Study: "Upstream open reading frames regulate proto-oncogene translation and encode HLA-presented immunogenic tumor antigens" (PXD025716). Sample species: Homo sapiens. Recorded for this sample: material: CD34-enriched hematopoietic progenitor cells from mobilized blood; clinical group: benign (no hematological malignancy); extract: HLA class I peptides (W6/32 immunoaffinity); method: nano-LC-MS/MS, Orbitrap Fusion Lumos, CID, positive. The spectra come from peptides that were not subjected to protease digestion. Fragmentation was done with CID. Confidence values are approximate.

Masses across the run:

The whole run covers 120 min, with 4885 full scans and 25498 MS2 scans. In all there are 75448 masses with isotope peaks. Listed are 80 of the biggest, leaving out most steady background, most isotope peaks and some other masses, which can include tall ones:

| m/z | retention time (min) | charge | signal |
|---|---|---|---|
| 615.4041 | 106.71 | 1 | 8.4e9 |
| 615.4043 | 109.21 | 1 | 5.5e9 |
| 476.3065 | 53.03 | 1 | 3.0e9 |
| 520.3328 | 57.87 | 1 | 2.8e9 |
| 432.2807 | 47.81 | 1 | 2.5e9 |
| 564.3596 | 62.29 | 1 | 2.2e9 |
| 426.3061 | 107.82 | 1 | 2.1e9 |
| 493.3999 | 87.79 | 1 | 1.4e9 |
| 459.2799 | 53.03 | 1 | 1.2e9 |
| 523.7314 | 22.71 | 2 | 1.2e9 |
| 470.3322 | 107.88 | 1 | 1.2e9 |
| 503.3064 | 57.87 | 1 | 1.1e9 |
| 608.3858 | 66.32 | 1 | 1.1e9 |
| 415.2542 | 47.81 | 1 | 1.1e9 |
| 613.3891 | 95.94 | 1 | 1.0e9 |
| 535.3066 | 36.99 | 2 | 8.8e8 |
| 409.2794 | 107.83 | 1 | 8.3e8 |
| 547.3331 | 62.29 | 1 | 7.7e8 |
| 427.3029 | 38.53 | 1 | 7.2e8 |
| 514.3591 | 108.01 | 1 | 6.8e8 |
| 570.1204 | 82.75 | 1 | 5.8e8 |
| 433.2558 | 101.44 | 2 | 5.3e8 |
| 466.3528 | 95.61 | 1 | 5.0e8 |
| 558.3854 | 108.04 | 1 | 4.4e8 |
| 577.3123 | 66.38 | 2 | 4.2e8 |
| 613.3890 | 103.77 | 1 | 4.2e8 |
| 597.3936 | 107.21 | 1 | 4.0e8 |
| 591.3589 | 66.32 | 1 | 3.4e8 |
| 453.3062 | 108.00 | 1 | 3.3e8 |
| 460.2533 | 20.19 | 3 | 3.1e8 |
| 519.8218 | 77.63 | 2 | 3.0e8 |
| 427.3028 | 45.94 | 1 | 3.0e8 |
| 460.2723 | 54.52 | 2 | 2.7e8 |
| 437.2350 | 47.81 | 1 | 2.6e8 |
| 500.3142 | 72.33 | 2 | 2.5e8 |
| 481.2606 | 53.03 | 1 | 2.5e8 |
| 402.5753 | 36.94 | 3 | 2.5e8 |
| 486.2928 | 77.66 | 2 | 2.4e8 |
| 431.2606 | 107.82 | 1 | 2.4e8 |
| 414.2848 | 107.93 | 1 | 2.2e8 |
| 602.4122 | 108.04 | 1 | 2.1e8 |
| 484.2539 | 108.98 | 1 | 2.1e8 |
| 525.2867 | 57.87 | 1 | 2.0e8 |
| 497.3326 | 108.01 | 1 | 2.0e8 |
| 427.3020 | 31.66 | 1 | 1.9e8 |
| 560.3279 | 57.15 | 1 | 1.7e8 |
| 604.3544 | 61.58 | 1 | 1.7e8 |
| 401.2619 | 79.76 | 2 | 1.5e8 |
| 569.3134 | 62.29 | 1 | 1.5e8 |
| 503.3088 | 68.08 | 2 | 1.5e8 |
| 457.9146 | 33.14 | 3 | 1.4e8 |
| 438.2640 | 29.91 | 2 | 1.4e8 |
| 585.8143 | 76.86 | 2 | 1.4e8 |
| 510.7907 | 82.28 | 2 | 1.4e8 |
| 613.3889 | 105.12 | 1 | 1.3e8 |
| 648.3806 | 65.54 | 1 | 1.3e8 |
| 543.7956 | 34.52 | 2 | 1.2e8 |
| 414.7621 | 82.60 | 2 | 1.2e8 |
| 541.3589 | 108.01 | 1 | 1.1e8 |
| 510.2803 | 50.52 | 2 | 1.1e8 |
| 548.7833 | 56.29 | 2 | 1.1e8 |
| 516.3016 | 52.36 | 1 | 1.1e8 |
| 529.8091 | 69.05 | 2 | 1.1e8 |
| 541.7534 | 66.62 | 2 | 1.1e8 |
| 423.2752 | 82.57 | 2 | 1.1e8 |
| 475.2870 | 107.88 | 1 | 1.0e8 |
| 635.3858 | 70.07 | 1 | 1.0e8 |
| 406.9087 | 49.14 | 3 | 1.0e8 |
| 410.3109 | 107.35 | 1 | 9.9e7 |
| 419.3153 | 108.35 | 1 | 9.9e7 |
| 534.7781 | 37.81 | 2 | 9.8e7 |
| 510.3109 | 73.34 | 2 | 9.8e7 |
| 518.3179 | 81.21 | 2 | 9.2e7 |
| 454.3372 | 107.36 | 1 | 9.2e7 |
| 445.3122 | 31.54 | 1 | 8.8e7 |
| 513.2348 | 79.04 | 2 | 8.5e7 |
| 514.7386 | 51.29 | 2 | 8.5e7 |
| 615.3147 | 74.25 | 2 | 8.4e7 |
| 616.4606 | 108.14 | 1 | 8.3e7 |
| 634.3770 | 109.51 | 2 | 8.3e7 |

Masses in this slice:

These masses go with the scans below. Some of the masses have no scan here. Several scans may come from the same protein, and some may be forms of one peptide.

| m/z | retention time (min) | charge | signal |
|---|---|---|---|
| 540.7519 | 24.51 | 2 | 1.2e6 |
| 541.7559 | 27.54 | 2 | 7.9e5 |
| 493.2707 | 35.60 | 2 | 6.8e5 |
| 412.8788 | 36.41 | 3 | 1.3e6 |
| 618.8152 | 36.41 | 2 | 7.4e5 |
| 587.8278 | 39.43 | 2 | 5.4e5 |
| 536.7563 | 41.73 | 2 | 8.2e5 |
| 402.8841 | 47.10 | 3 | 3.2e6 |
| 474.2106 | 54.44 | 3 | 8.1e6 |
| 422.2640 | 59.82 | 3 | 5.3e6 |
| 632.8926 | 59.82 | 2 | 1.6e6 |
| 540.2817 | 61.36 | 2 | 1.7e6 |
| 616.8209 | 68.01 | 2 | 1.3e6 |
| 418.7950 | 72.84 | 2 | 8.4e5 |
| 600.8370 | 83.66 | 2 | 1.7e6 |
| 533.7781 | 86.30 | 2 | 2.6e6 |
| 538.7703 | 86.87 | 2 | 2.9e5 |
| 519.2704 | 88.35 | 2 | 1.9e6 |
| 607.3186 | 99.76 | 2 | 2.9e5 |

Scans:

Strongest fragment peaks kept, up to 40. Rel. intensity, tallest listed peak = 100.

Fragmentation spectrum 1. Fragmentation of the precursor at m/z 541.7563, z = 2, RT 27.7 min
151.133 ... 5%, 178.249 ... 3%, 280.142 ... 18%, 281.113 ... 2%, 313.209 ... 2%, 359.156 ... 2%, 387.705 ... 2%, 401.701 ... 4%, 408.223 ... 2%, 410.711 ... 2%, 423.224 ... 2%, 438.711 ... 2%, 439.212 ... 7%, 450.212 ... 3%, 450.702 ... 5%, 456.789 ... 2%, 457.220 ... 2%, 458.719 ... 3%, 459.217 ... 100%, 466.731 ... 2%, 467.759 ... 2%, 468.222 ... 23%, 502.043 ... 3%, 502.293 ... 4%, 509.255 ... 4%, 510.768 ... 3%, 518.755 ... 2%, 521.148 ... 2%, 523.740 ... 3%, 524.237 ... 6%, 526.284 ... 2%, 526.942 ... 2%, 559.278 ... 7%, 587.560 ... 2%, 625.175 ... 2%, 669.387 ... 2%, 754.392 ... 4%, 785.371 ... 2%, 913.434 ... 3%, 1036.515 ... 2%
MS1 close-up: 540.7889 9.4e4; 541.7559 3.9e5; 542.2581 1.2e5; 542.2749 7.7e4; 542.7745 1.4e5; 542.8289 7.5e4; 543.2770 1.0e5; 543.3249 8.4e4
Peak annotations: 280.142 [b4(2+)] | 281.113 [y2] | 313.209 [b2] | 359.156 [int. DGSV] | 401.701 [b7(2+)] | 450.212 [b8-H2O(2+)] | 450.702 [b8-NH3(2+)] | 459.217 [b8(2+)] | 524.237 [y5] | 559.278 [b4] | 785.371 [b7-NH3]
Candidate peptides:
1. RRMDGSVDF [90%]
From: Ficolin-1 (FCN1, O00602)

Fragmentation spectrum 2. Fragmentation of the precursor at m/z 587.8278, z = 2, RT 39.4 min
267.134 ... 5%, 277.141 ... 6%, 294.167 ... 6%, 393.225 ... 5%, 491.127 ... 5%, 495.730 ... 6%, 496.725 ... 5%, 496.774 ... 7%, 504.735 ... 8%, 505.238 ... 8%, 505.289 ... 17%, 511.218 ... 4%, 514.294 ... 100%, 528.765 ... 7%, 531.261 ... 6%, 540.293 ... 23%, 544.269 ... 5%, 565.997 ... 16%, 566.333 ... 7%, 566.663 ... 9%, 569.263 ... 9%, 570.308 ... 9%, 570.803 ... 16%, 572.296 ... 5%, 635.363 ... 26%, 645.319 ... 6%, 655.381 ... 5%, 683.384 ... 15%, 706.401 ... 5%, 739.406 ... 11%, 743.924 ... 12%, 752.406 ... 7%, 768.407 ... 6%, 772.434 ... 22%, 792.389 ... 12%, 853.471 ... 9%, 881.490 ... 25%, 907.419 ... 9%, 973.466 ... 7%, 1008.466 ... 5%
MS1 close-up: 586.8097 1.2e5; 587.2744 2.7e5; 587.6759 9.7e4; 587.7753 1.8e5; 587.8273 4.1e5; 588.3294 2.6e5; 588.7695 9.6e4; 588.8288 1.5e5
Peak annotations: 277.141 [b2-NH3] | 294.167 [b2] | 496.774 [b8-NH3(2+)] | 505.289 [b8(2+)] | 540.293 [y4] | 635.363 [b5] | 706.401 [b6] | 768.407 [y6] | 853.471 [b7] | 881.490 [y7]
Candidate peptides:
1. HRIVEAFRF [99%]
From: Glutathione hydrolase 1 proenzyme (GGT1, P19440) (or a close relative)

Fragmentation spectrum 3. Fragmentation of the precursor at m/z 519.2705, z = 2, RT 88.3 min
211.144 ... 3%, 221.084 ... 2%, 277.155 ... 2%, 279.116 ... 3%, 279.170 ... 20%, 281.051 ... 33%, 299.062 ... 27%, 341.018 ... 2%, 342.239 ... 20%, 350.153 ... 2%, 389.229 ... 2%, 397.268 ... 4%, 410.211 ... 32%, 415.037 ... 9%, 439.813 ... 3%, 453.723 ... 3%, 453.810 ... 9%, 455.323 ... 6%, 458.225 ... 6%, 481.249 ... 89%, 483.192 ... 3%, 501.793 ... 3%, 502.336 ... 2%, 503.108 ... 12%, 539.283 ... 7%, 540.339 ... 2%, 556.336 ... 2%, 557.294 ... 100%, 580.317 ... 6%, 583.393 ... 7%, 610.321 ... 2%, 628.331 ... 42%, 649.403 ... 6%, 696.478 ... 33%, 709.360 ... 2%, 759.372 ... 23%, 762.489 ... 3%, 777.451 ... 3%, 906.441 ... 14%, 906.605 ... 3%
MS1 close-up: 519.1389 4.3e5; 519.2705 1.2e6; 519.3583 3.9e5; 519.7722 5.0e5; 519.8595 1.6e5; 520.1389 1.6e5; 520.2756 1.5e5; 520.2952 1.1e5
Peak annotations: 279.116 [int. MF] | 279.170 [y2] | 350.153 [int. AMF] | 410.211 [y3] | 458.225 [b4] | 481.249 [y4] | 539.283 [b5-H2O] | 557.294 [b5] | 580.317 [y5] | 610.321 [b6-H2O] | 628.331 [b6] | 709.360 [y6] | 759.372 [b7] | 906.441 [b8]
Candidate peptides:
1. SLQEVAMFL [99%]
From: Centrosome-associated protein CEP250 (CEP250, Q9BV73)

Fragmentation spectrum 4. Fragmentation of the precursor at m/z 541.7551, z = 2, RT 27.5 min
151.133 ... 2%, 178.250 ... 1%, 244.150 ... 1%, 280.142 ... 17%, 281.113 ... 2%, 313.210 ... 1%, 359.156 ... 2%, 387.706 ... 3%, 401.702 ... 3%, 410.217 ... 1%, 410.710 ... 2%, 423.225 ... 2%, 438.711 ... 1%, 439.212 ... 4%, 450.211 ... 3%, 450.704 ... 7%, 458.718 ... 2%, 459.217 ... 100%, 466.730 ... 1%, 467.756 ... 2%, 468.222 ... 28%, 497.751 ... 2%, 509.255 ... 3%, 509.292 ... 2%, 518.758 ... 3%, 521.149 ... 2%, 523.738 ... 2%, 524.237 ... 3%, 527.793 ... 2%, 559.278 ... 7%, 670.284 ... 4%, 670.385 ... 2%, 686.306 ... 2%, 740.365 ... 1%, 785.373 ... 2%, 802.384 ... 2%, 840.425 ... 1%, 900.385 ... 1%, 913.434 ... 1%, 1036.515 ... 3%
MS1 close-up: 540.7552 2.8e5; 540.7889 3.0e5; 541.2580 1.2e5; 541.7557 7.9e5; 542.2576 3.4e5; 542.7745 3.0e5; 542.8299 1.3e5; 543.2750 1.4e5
Same precursor as scan 1 and at about the same time. Recurring here: that scan's b2, b4, b4(2+), b7(2+), b8(2+), y2 and y5.
Peak annotations: 280.142 [b4(2+)] | 281.113 [y2] | 313.210 [b2] | 359.156 [int. DGSV] | 401.702 [b7(2+)] | 450.211 [b8-H2O(2+)] | 450.704 [b8-NH3(2+)] | 459.217 [b8(2+)] | 524.237 [y5] | 559.278 [b4] | 686.306 [b6-NH3] | 785.373 [b7-NH3]
Candidate peptides:
1. RRMDGSVDF [99%]
From: Ficolin-1 (FCN1, O00602)

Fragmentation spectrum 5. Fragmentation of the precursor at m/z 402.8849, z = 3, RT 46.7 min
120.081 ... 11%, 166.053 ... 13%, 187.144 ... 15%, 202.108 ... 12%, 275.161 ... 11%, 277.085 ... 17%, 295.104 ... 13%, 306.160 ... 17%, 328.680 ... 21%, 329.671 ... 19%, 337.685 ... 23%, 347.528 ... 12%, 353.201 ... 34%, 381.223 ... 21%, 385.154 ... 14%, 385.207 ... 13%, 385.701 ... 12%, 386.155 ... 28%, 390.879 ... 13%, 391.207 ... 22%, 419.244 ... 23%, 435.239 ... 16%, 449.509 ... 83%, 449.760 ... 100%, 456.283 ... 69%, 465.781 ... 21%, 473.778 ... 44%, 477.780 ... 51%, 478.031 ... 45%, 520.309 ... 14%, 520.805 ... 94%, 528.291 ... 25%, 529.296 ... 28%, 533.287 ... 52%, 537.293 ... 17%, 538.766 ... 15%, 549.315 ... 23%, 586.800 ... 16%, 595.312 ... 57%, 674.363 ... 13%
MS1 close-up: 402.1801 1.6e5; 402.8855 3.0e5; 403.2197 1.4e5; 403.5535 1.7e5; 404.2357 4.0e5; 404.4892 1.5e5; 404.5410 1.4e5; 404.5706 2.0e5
Peak annotations: 120.081 [imm(F)] | 306.160 [y2] | 328.680 [b5-H2O(2+)] | 337.685 [b5(2+)] | 381.223 [b3-NH3] | 385.701 [b6-H2O(2+)] | 419.244 [y3] | 528.291 [b4-NH3] | 529.296 [b8(2+)] | 533.287 [y4] | 674.363 [b5]
Candidate peptides:
1. QRLFENLRM [99%]
From: Histone deacetylase 2 (HDAC2, Q92769) (or a close relative)

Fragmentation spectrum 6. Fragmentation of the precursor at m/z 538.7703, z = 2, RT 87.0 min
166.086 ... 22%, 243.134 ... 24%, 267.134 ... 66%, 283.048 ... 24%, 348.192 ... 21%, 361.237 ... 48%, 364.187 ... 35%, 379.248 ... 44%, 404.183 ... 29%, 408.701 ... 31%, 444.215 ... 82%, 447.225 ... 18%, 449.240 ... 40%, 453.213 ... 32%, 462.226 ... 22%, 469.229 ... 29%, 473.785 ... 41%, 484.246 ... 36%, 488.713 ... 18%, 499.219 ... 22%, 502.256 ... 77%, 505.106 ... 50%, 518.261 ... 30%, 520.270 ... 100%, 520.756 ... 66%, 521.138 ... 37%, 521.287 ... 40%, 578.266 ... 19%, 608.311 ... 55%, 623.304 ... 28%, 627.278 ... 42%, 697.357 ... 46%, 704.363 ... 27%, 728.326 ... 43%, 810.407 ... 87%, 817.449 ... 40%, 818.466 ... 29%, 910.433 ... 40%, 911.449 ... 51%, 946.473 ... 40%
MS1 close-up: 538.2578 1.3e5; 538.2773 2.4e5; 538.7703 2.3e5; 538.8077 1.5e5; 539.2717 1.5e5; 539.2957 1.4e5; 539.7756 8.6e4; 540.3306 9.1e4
Peak annotations: 166.086 [y1] | 243.134 [b2] | 267.134 [y2] | 469.229 [b4] | 608.311 [y5] | 810.407 [b7] | 911.449 [b8]
Candidate peptides:
1. ELPEPLMTF [99%]
From: Bargin (BARGIN, Q6ZT62) (or a close relative)

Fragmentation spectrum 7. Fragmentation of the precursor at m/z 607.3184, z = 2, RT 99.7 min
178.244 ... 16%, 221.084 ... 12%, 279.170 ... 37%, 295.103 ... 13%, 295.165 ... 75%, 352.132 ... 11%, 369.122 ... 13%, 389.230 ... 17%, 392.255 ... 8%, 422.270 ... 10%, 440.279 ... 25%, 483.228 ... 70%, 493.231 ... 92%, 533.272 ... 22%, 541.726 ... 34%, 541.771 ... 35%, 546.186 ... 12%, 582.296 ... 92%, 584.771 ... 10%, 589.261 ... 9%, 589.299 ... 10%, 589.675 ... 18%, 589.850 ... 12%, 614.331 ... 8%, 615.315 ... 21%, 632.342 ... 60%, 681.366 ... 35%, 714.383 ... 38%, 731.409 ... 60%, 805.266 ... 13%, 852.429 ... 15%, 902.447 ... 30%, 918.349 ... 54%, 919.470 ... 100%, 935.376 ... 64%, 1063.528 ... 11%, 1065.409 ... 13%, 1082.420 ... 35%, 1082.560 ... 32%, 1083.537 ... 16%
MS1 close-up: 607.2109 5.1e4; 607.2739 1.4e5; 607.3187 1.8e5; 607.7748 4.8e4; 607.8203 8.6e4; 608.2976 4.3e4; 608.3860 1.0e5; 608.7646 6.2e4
Peak annotations: 295.165 [y2] | 352.132 [int. GMY] | 483.228 [y4] | 533.272 [b5] | 582.296 [y5] | 614.331 [b6-H2O] | 615.315 [b6-NH3] | 632.342 [b6] | 681.366 [y6] | 714.383 [b7-NH3] | 731.409 [b7] | 852.429 [y8] | 902.447 [b9-NH3] | 919.470 [b9]
Candidate peptides:
1. FTLGNVVGMYL [99%]
From: Short transmembrane mitochondrial protein 1 (STMP1, E0CX11)

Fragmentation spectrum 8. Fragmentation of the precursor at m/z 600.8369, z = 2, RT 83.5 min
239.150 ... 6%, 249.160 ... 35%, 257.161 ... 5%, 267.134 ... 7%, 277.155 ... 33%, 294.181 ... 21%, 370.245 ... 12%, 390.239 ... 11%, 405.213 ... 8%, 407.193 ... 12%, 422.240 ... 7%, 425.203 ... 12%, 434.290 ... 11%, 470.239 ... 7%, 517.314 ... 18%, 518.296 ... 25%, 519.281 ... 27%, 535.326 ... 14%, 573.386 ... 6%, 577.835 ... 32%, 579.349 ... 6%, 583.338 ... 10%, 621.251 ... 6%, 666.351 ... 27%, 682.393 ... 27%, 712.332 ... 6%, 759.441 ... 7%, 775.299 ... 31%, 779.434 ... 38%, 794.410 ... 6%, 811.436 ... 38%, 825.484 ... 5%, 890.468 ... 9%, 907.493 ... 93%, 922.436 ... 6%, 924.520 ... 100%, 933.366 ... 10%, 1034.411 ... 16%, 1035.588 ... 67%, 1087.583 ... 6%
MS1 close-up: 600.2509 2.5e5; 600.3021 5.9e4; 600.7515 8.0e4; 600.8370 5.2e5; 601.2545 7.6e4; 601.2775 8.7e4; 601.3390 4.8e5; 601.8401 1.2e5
Peak annotations: 249.160 [a2] | 257.161 [int. QK] | 277.155 [b2] | 294.181 [y2] | 370.245 [int. LQK] | 390.239 [b3] | 405.213 [y3-NH3] | 422.240 [y3] | 517.314 [y4-H2O] | 518.296 [b8(2+)] | 519.281 [b4] | 535.326 [y4] | 666.351 [b5] | 682.393 [y5] | 779.434 [b6] | 794.410 [y6-NH3] | 811.436 [y6] | 890.468 [b7-NH3] | 907.493 [b7] | 924.520 [y7] | 1035.588 [b8] | 1087.583 [y8]
Candidate peptides:
1. LYLEFLQKF [99%]
From: V-type proton ATPase subunit B, brain isoform (ATP6V1B2, P21281) (or a close relative)

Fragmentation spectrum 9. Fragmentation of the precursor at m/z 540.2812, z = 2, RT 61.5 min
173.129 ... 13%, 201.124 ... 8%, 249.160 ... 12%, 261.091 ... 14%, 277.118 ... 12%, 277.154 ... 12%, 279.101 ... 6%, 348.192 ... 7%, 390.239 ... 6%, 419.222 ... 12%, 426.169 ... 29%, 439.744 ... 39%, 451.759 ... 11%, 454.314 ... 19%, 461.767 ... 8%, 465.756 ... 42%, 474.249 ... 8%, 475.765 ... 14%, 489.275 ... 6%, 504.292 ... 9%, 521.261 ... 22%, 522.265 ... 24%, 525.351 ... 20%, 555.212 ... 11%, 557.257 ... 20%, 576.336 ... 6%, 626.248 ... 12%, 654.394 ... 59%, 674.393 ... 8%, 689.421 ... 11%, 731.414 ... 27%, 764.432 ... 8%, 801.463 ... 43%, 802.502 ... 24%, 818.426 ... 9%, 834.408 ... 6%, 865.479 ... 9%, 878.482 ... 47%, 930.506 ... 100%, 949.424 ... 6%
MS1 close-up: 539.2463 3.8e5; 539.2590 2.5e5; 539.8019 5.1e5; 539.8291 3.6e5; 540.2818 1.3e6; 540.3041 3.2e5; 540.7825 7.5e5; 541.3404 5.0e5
Peak annotations: 261.091 [y2-H2O] | 277.118 [int. EF] | 279.101 [y2] | 426.169 [y3] | 454.314 [b4] | 465.756 [b8(2+)] | 525.351 [b5] | 555.212 [y4] | 626.248 [y5] | 654.394 [b6] | 801.463 [b7] | 834.408 [y7-H2O] | 930.506 [b8]
Candidate peptides:
1. ARILAEFEM [99%]
From: Bargin (BARGIN, Q6ZT62) (or a close relative)

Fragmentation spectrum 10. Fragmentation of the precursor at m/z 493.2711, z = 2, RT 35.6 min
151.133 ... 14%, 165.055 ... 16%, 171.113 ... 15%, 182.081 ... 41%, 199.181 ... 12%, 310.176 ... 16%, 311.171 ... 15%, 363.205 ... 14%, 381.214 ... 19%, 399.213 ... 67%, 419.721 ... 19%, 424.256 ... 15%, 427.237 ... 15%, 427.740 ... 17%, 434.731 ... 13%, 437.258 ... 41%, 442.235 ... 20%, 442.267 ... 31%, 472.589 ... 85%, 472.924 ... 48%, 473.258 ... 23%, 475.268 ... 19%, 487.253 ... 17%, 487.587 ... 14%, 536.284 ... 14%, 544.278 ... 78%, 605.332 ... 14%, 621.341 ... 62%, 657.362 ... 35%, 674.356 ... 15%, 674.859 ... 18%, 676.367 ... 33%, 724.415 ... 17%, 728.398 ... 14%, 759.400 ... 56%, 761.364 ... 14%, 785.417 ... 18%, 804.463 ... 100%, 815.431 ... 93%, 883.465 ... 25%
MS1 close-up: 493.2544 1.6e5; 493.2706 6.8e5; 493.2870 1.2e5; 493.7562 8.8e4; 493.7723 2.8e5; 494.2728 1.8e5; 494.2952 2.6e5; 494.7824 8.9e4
Peak annotations: 171.113 [b2] | 182.081 [y1] | 310.176 [y2] | 311.171 [b4-H2O] | 363.205 [y3-H2O] | 381.214 [y3] | 399.213 [y7-H2O(2+)] | 424.256 [b5-H2O] | 434.731 [y8-H2O(2+)] | 442.267 [b5] | 544.278 [y4] | 605.332 [b6] | 657.362 [y5] | 676.367 [b7] | 728.398 [y6] | 804.463 [b8] | 815.431 [y7]
Candidate peptides:
1. VASAIYAKY [99%]
From: RNA-binding protein 45 (RBM45, Q8IUH3)

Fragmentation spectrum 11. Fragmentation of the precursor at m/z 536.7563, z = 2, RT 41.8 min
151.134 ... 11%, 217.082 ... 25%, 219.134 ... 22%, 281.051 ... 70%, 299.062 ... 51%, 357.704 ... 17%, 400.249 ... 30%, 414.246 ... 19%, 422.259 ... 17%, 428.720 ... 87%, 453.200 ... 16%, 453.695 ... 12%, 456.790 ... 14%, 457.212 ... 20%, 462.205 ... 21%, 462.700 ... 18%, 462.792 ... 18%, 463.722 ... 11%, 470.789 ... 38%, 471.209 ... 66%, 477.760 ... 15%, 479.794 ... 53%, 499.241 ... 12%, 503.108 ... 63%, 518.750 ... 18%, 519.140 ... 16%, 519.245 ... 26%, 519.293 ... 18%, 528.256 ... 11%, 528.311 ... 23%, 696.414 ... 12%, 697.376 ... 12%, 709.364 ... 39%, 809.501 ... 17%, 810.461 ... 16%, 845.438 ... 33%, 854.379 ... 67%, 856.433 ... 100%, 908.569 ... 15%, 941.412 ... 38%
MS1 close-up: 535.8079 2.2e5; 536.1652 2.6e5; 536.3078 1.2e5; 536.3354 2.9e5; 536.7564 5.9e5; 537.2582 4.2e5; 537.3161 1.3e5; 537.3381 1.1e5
Peak annotations: 217.082 [b2] | 219.134 [y2] | 428.720 [y7(2+)] | 462.205 [b8-H2O(2+)] | 462.700 [b8-NH3(2+)] | 471.209 [b8(2+)] | 709.364 [y6] | 854.379 [b7] | 856.433 [y7] | 941.412 [b8]
Candidate peptides:
1. SEFGRNYSL [99%]
From: E3 SUMO-protein ligase PIAS3 (PIAS3, Q9Y6X2)

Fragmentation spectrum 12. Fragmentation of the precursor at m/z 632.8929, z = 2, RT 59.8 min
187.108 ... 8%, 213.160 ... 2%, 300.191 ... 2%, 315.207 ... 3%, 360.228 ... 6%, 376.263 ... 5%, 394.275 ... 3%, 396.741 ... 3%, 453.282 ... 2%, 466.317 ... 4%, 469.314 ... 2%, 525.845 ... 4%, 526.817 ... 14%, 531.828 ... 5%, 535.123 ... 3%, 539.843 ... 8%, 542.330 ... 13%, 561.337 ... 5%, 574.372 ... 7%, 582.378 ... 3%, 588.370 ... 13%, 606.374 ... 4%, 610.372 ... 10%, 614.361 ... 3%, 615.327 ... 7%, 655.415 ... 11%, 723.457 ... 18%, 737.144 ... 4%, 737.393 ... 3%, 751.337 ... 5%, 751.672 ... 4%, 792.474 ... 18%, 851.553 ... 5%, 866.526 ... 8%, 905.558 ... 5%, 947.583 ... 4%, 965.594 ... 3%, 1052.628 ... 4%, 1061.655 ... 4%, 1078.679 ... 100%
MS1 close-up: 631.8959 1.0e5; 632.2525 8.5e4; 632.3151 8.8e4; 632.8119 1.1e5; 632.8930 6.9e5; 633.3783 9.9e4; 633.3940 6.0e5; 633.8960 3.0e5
Peak annotations: 187.108 [y2] | 213.160 [b2] | 300.191 [y3] | 360.228 [b3] | 396.741 [y7(2+)] | 453.282 [y8(2+)] | 469.314 [int. IKNL] | 526.817 [y9(2+)] | 539.843 [b9(2+)] | 542.330 [y5] | 582.378 [a5] | 588.370 [b10(2+)] | 610.372 [b5] | 655.415 [y6] | 723.457 [b6] | 792.474 [y7] | 851.553 [b7] | 905.558 [y8] | 947.583 [b8-H2O] | 965.594 [b8] | 1052.628 [y9] | 1061.655 [b9-NH3] | 1078.679 [b9]
Candidate peptides:
1. VLFLHIKNLPA [99%]
From: Ficolin-1 (FCN1, O00602)

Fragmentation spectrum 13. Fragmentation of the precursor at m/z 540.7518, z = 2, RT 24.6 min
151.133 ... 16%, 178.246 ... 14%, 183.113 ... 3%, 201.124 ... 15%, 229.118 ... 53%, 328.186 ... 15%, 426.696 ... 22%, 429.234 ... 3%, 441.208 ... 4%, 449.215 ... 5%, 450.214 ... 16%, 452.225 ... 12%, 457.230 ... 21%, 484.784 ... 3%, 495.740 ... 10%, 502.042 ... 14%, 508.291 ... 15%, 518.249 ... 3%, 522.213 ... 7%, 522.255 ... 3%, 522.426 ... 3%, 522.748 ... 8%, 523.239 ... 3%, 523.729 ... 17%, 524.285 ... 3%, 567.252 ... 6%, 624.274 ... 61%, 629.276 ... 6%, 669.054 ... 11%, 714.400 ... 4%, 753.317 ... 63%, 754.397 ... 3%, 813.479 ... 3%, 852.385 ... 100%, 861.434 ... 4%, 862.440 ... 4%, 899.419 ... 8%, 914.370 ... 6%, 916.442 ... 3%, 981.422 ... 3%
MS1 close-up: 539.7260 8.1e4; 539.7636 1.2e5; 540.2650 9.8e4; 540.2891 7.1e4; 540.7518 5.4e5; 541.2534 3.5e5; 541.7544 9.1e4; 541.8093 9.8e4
Peak annotations: 201.124 [a2] | 229.118 [b2] | 328.186 [b3] | 426.696 [y7(2+)] | 429.234 [a4] | 441.208 [b8-H2O(2+)] | 450.214 [b8(2+)] | 452.225 [y3] | 457.230 [b4] | 567.252 [y4] | 624.274 [y5] | 629.276 [b6] | 753.317 [y6] | 852.385 [y7] | 899.419 [b8] | 981.422 [y8]
Candidate peptides:
1. VEVEGDNRY [99%]
From: Dolichyl-diphosphooligosaccharide--protein glycosyltransferase subunit 2 (RPN2, P04844)

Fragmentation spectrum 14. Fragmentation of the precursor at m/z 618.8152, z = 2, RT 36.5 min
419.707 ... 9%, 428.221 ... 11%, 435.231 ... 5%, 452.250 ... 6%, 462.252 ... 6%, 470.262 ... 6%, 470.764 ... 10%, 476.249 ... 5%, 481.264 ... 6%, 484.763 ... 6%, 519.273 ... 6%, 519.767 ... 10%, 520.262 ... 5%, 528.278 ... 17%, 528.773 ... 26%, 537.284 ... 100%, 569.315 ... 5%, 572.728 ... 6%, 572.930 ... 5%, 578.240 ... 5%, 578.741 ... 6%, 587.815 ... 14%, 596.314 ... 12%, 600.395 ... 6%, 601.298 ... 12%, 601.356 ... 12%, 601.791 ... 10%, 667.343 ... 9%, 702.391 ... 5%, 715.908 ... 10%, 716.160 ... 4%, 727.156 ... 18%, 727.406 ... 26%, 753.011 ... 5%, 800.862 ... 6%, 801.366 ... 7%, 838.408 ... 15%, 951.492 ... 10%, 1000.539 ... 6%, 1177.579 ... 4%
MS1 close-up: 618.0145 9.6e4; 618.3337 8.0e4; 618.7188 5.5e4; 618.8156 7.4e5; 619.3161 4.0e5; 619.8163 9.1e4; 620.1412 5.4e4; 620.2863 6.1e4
Peak annotations: 419.707 [b7-NH3(2+)] | 428.221 [b7(2+)] | 476.249 [b8-NH3(2+)] | 481.264 [b4-NH3] | 484.763 [b8(2+)] | 519.273 [b9-H2O(2+)] | 519.767 [b9-NH3(2+)] | 528.278 [b9(2+)] | 667.343 [b5-NH3] | 838.408 [b7-NH3] | 951.492 [b8-NH3]
Candidate peptides:
1. RRNAWGNLSY [90%]
From: Forkhead box protein O3 (FOXO3, O43524) (or a close relative)

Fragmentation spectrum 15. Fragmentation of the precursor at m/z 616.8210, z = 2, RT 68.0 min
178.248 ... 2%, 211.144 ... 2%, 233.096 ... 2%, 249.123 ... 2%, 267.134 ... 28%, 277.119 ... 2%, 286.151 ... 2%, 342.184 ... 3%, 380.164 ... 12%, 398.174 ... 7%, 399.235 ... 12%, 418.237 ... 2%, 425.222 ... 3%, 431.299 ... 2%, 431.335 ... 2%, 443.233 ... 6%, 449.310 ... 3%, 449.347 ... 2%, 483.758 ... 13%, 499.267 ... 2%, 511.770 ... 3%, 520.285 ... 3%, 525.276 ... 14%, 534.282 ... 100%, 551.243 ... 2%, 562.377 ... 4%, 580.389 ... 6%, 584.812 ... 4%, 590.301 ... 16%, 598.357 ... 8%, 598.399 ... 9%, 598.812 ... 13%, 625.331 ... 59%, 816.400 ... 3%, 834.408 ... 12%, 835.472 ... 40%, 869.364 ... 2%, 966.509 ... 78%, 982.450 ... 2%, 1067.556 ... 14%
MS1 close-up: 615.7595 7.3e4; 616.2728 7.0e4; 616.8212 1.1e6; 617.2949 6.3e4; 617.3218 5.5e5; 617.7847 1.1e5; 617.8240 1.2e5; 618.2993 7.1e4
Compared with scan 6, this peptide measures about 156.10 Da heavier. The peaks in common include that scan's y2. Shifted by that mass: scan 6's b2 to 399.235 (b3 here), b4 to 625.331 (b5 here), b7 to 966.509 (b8 here), b8 to 1067.556 (b9 here).
Peak annotations: 211.144 [int. LP] | 233.096 [int. MT] | 249.123 [y2-H2O] | 267.134 [y2] | 286.151 [b2] | 342.184 [int. PLM] | 380.164 [y3-H2O] | 398.174 [y3] | 399.235 [b3] | 418.237 [b7(2+)] | 443.233 [int. PLMT] | 483.758 [b8(2+)] | 525.276 [b9-H2O(2+)] | 534.282 [b9(2+)] | 590.301 [y5-H2O] | 625.331 [b5] | 816.400 [y7-H2O] | 834.408 [y7] | 835.472 [b7] | 966.509 [b8] | 1067.556 [b9]
Candidate peptides:
1. RELPEPLMTF [99%]
From: Bargin (BARGIN, Q6ZT62) (or a close relative)

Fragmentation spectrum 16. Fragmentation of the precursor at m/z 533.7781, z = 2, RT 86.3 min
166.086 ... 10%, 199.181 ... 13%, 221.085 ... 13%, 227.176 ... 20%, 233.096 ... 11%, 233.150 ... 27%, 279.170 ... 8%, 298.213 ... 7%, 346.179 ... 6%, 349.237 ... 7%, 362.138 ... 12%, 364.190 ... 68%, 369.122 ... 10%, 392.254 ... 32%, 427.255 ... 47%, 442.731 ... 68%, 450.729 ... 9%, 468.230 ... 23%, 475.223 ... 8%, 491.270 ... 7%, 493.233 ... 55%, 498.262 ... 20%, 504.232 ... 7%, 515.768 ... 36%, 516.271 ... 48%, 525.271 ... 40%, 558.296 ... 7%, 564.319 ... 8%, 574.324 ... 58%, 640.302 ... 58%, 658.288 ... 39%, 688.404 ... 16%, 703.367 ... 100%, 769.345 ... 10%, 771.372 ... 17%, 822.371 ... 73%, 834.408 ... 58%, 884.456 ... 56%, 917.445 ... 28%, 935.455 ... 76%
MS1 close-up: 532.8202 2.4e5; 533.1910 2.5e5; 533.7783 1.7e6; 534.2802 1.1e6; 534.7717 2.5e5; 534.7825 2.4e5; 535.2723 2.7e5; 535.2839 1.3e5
Peak annotations: 199.181 [a2] | 227.176 [b2] | 233.096 [int. MT] | 233.150 [y2] | 298.213 [b3] | 346.179 [y3-H2O] | 362.138 [int. EMT] | 364.190 [y3] | 427.255 [b4] | 475.223 [y4-H2O] | 493.233 [y4] | 574.324 [b5] | 640.302 [y5] | 703.367 [b6] | 769.345 [y6] | 822.371 [y7-H2O] | 834.408 [b7] | 917.445 [b8-H2O] | 935.455 [b8]
Candidate peptides:
1. ILAEFEMTL [99%]
From: Bargin (BARGIN, Q6ZT62) (or a close relative)

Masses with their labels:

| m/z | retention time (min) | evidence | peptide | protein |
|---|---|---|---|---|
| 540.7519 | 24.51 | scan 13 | VEVEGDNRY | RPN2 |
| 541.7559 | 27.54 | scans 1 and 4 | RRMDGSVDF | FCN1 |
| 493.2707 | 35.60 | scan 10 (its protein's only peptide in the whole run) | VASAIYAKY | RBM45 (rests on one peptide) |
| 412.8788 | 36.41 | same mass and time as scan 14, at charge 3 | RRNAWGNLSY | FOXO3 (or a close relative) |
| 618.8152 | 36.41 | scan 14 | RRNAWGNLSY | FOXO3 (or a close relative) |
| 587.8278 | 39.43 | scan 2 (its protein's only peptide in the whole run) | HRIVEAFRF | GGT1 (or a close relative) (rests on one peptide) |
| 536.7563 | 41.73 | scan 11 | SEFGRNYSL | PIAS3 |
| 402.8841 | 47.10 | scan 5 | QRLFENLRM | HDAC2 (or a close relative) |
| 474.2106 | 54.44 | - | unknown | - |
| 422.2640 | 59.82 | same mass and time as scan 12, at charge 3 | VLFLHIKNLPA | FCN1 |
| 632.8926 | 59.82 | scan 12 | VLFLHIKNLPA | FCN1 |
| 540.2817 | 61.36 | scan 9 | ARILAEFEM | BARGIN (or a close relative) |
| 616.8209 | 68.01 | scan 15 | RELPEPLMTF | BARGIN (or a close relative) |
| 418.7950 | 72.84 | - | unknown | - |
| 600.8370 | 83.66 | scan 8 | LYLEFLQKF | ATP6V1B2 (or a close relative) |
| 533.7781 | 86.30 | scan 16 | ILAEFEMTL | BARGIN (or a close relative) |
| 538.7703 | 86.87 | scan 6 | ELPEPLMTF | BARGIN (or a close relative) |
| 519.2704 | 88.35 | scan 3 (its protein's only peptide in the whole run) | SLQEVAMFL | CEP250 (rests on one peptide) |
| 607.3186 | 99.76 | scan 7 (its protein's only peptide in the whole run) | FTLGNVVGMYL | STMP1 (rests on one peptide) |

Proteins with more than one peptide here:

- Scans 1, 4 and 12: 2 peptides of Ficolin-1 (FCN1, O00602). These scans cover residues 17-27 and 160-168 of its 326 residues.
- Scans 6, 9, 15 and 16: 4 peptides of Bargin (BARGIN, Q6ZT62). These scans cover residues 117-127 and 361-370 of its 677 residues. Each could also come from a close relative.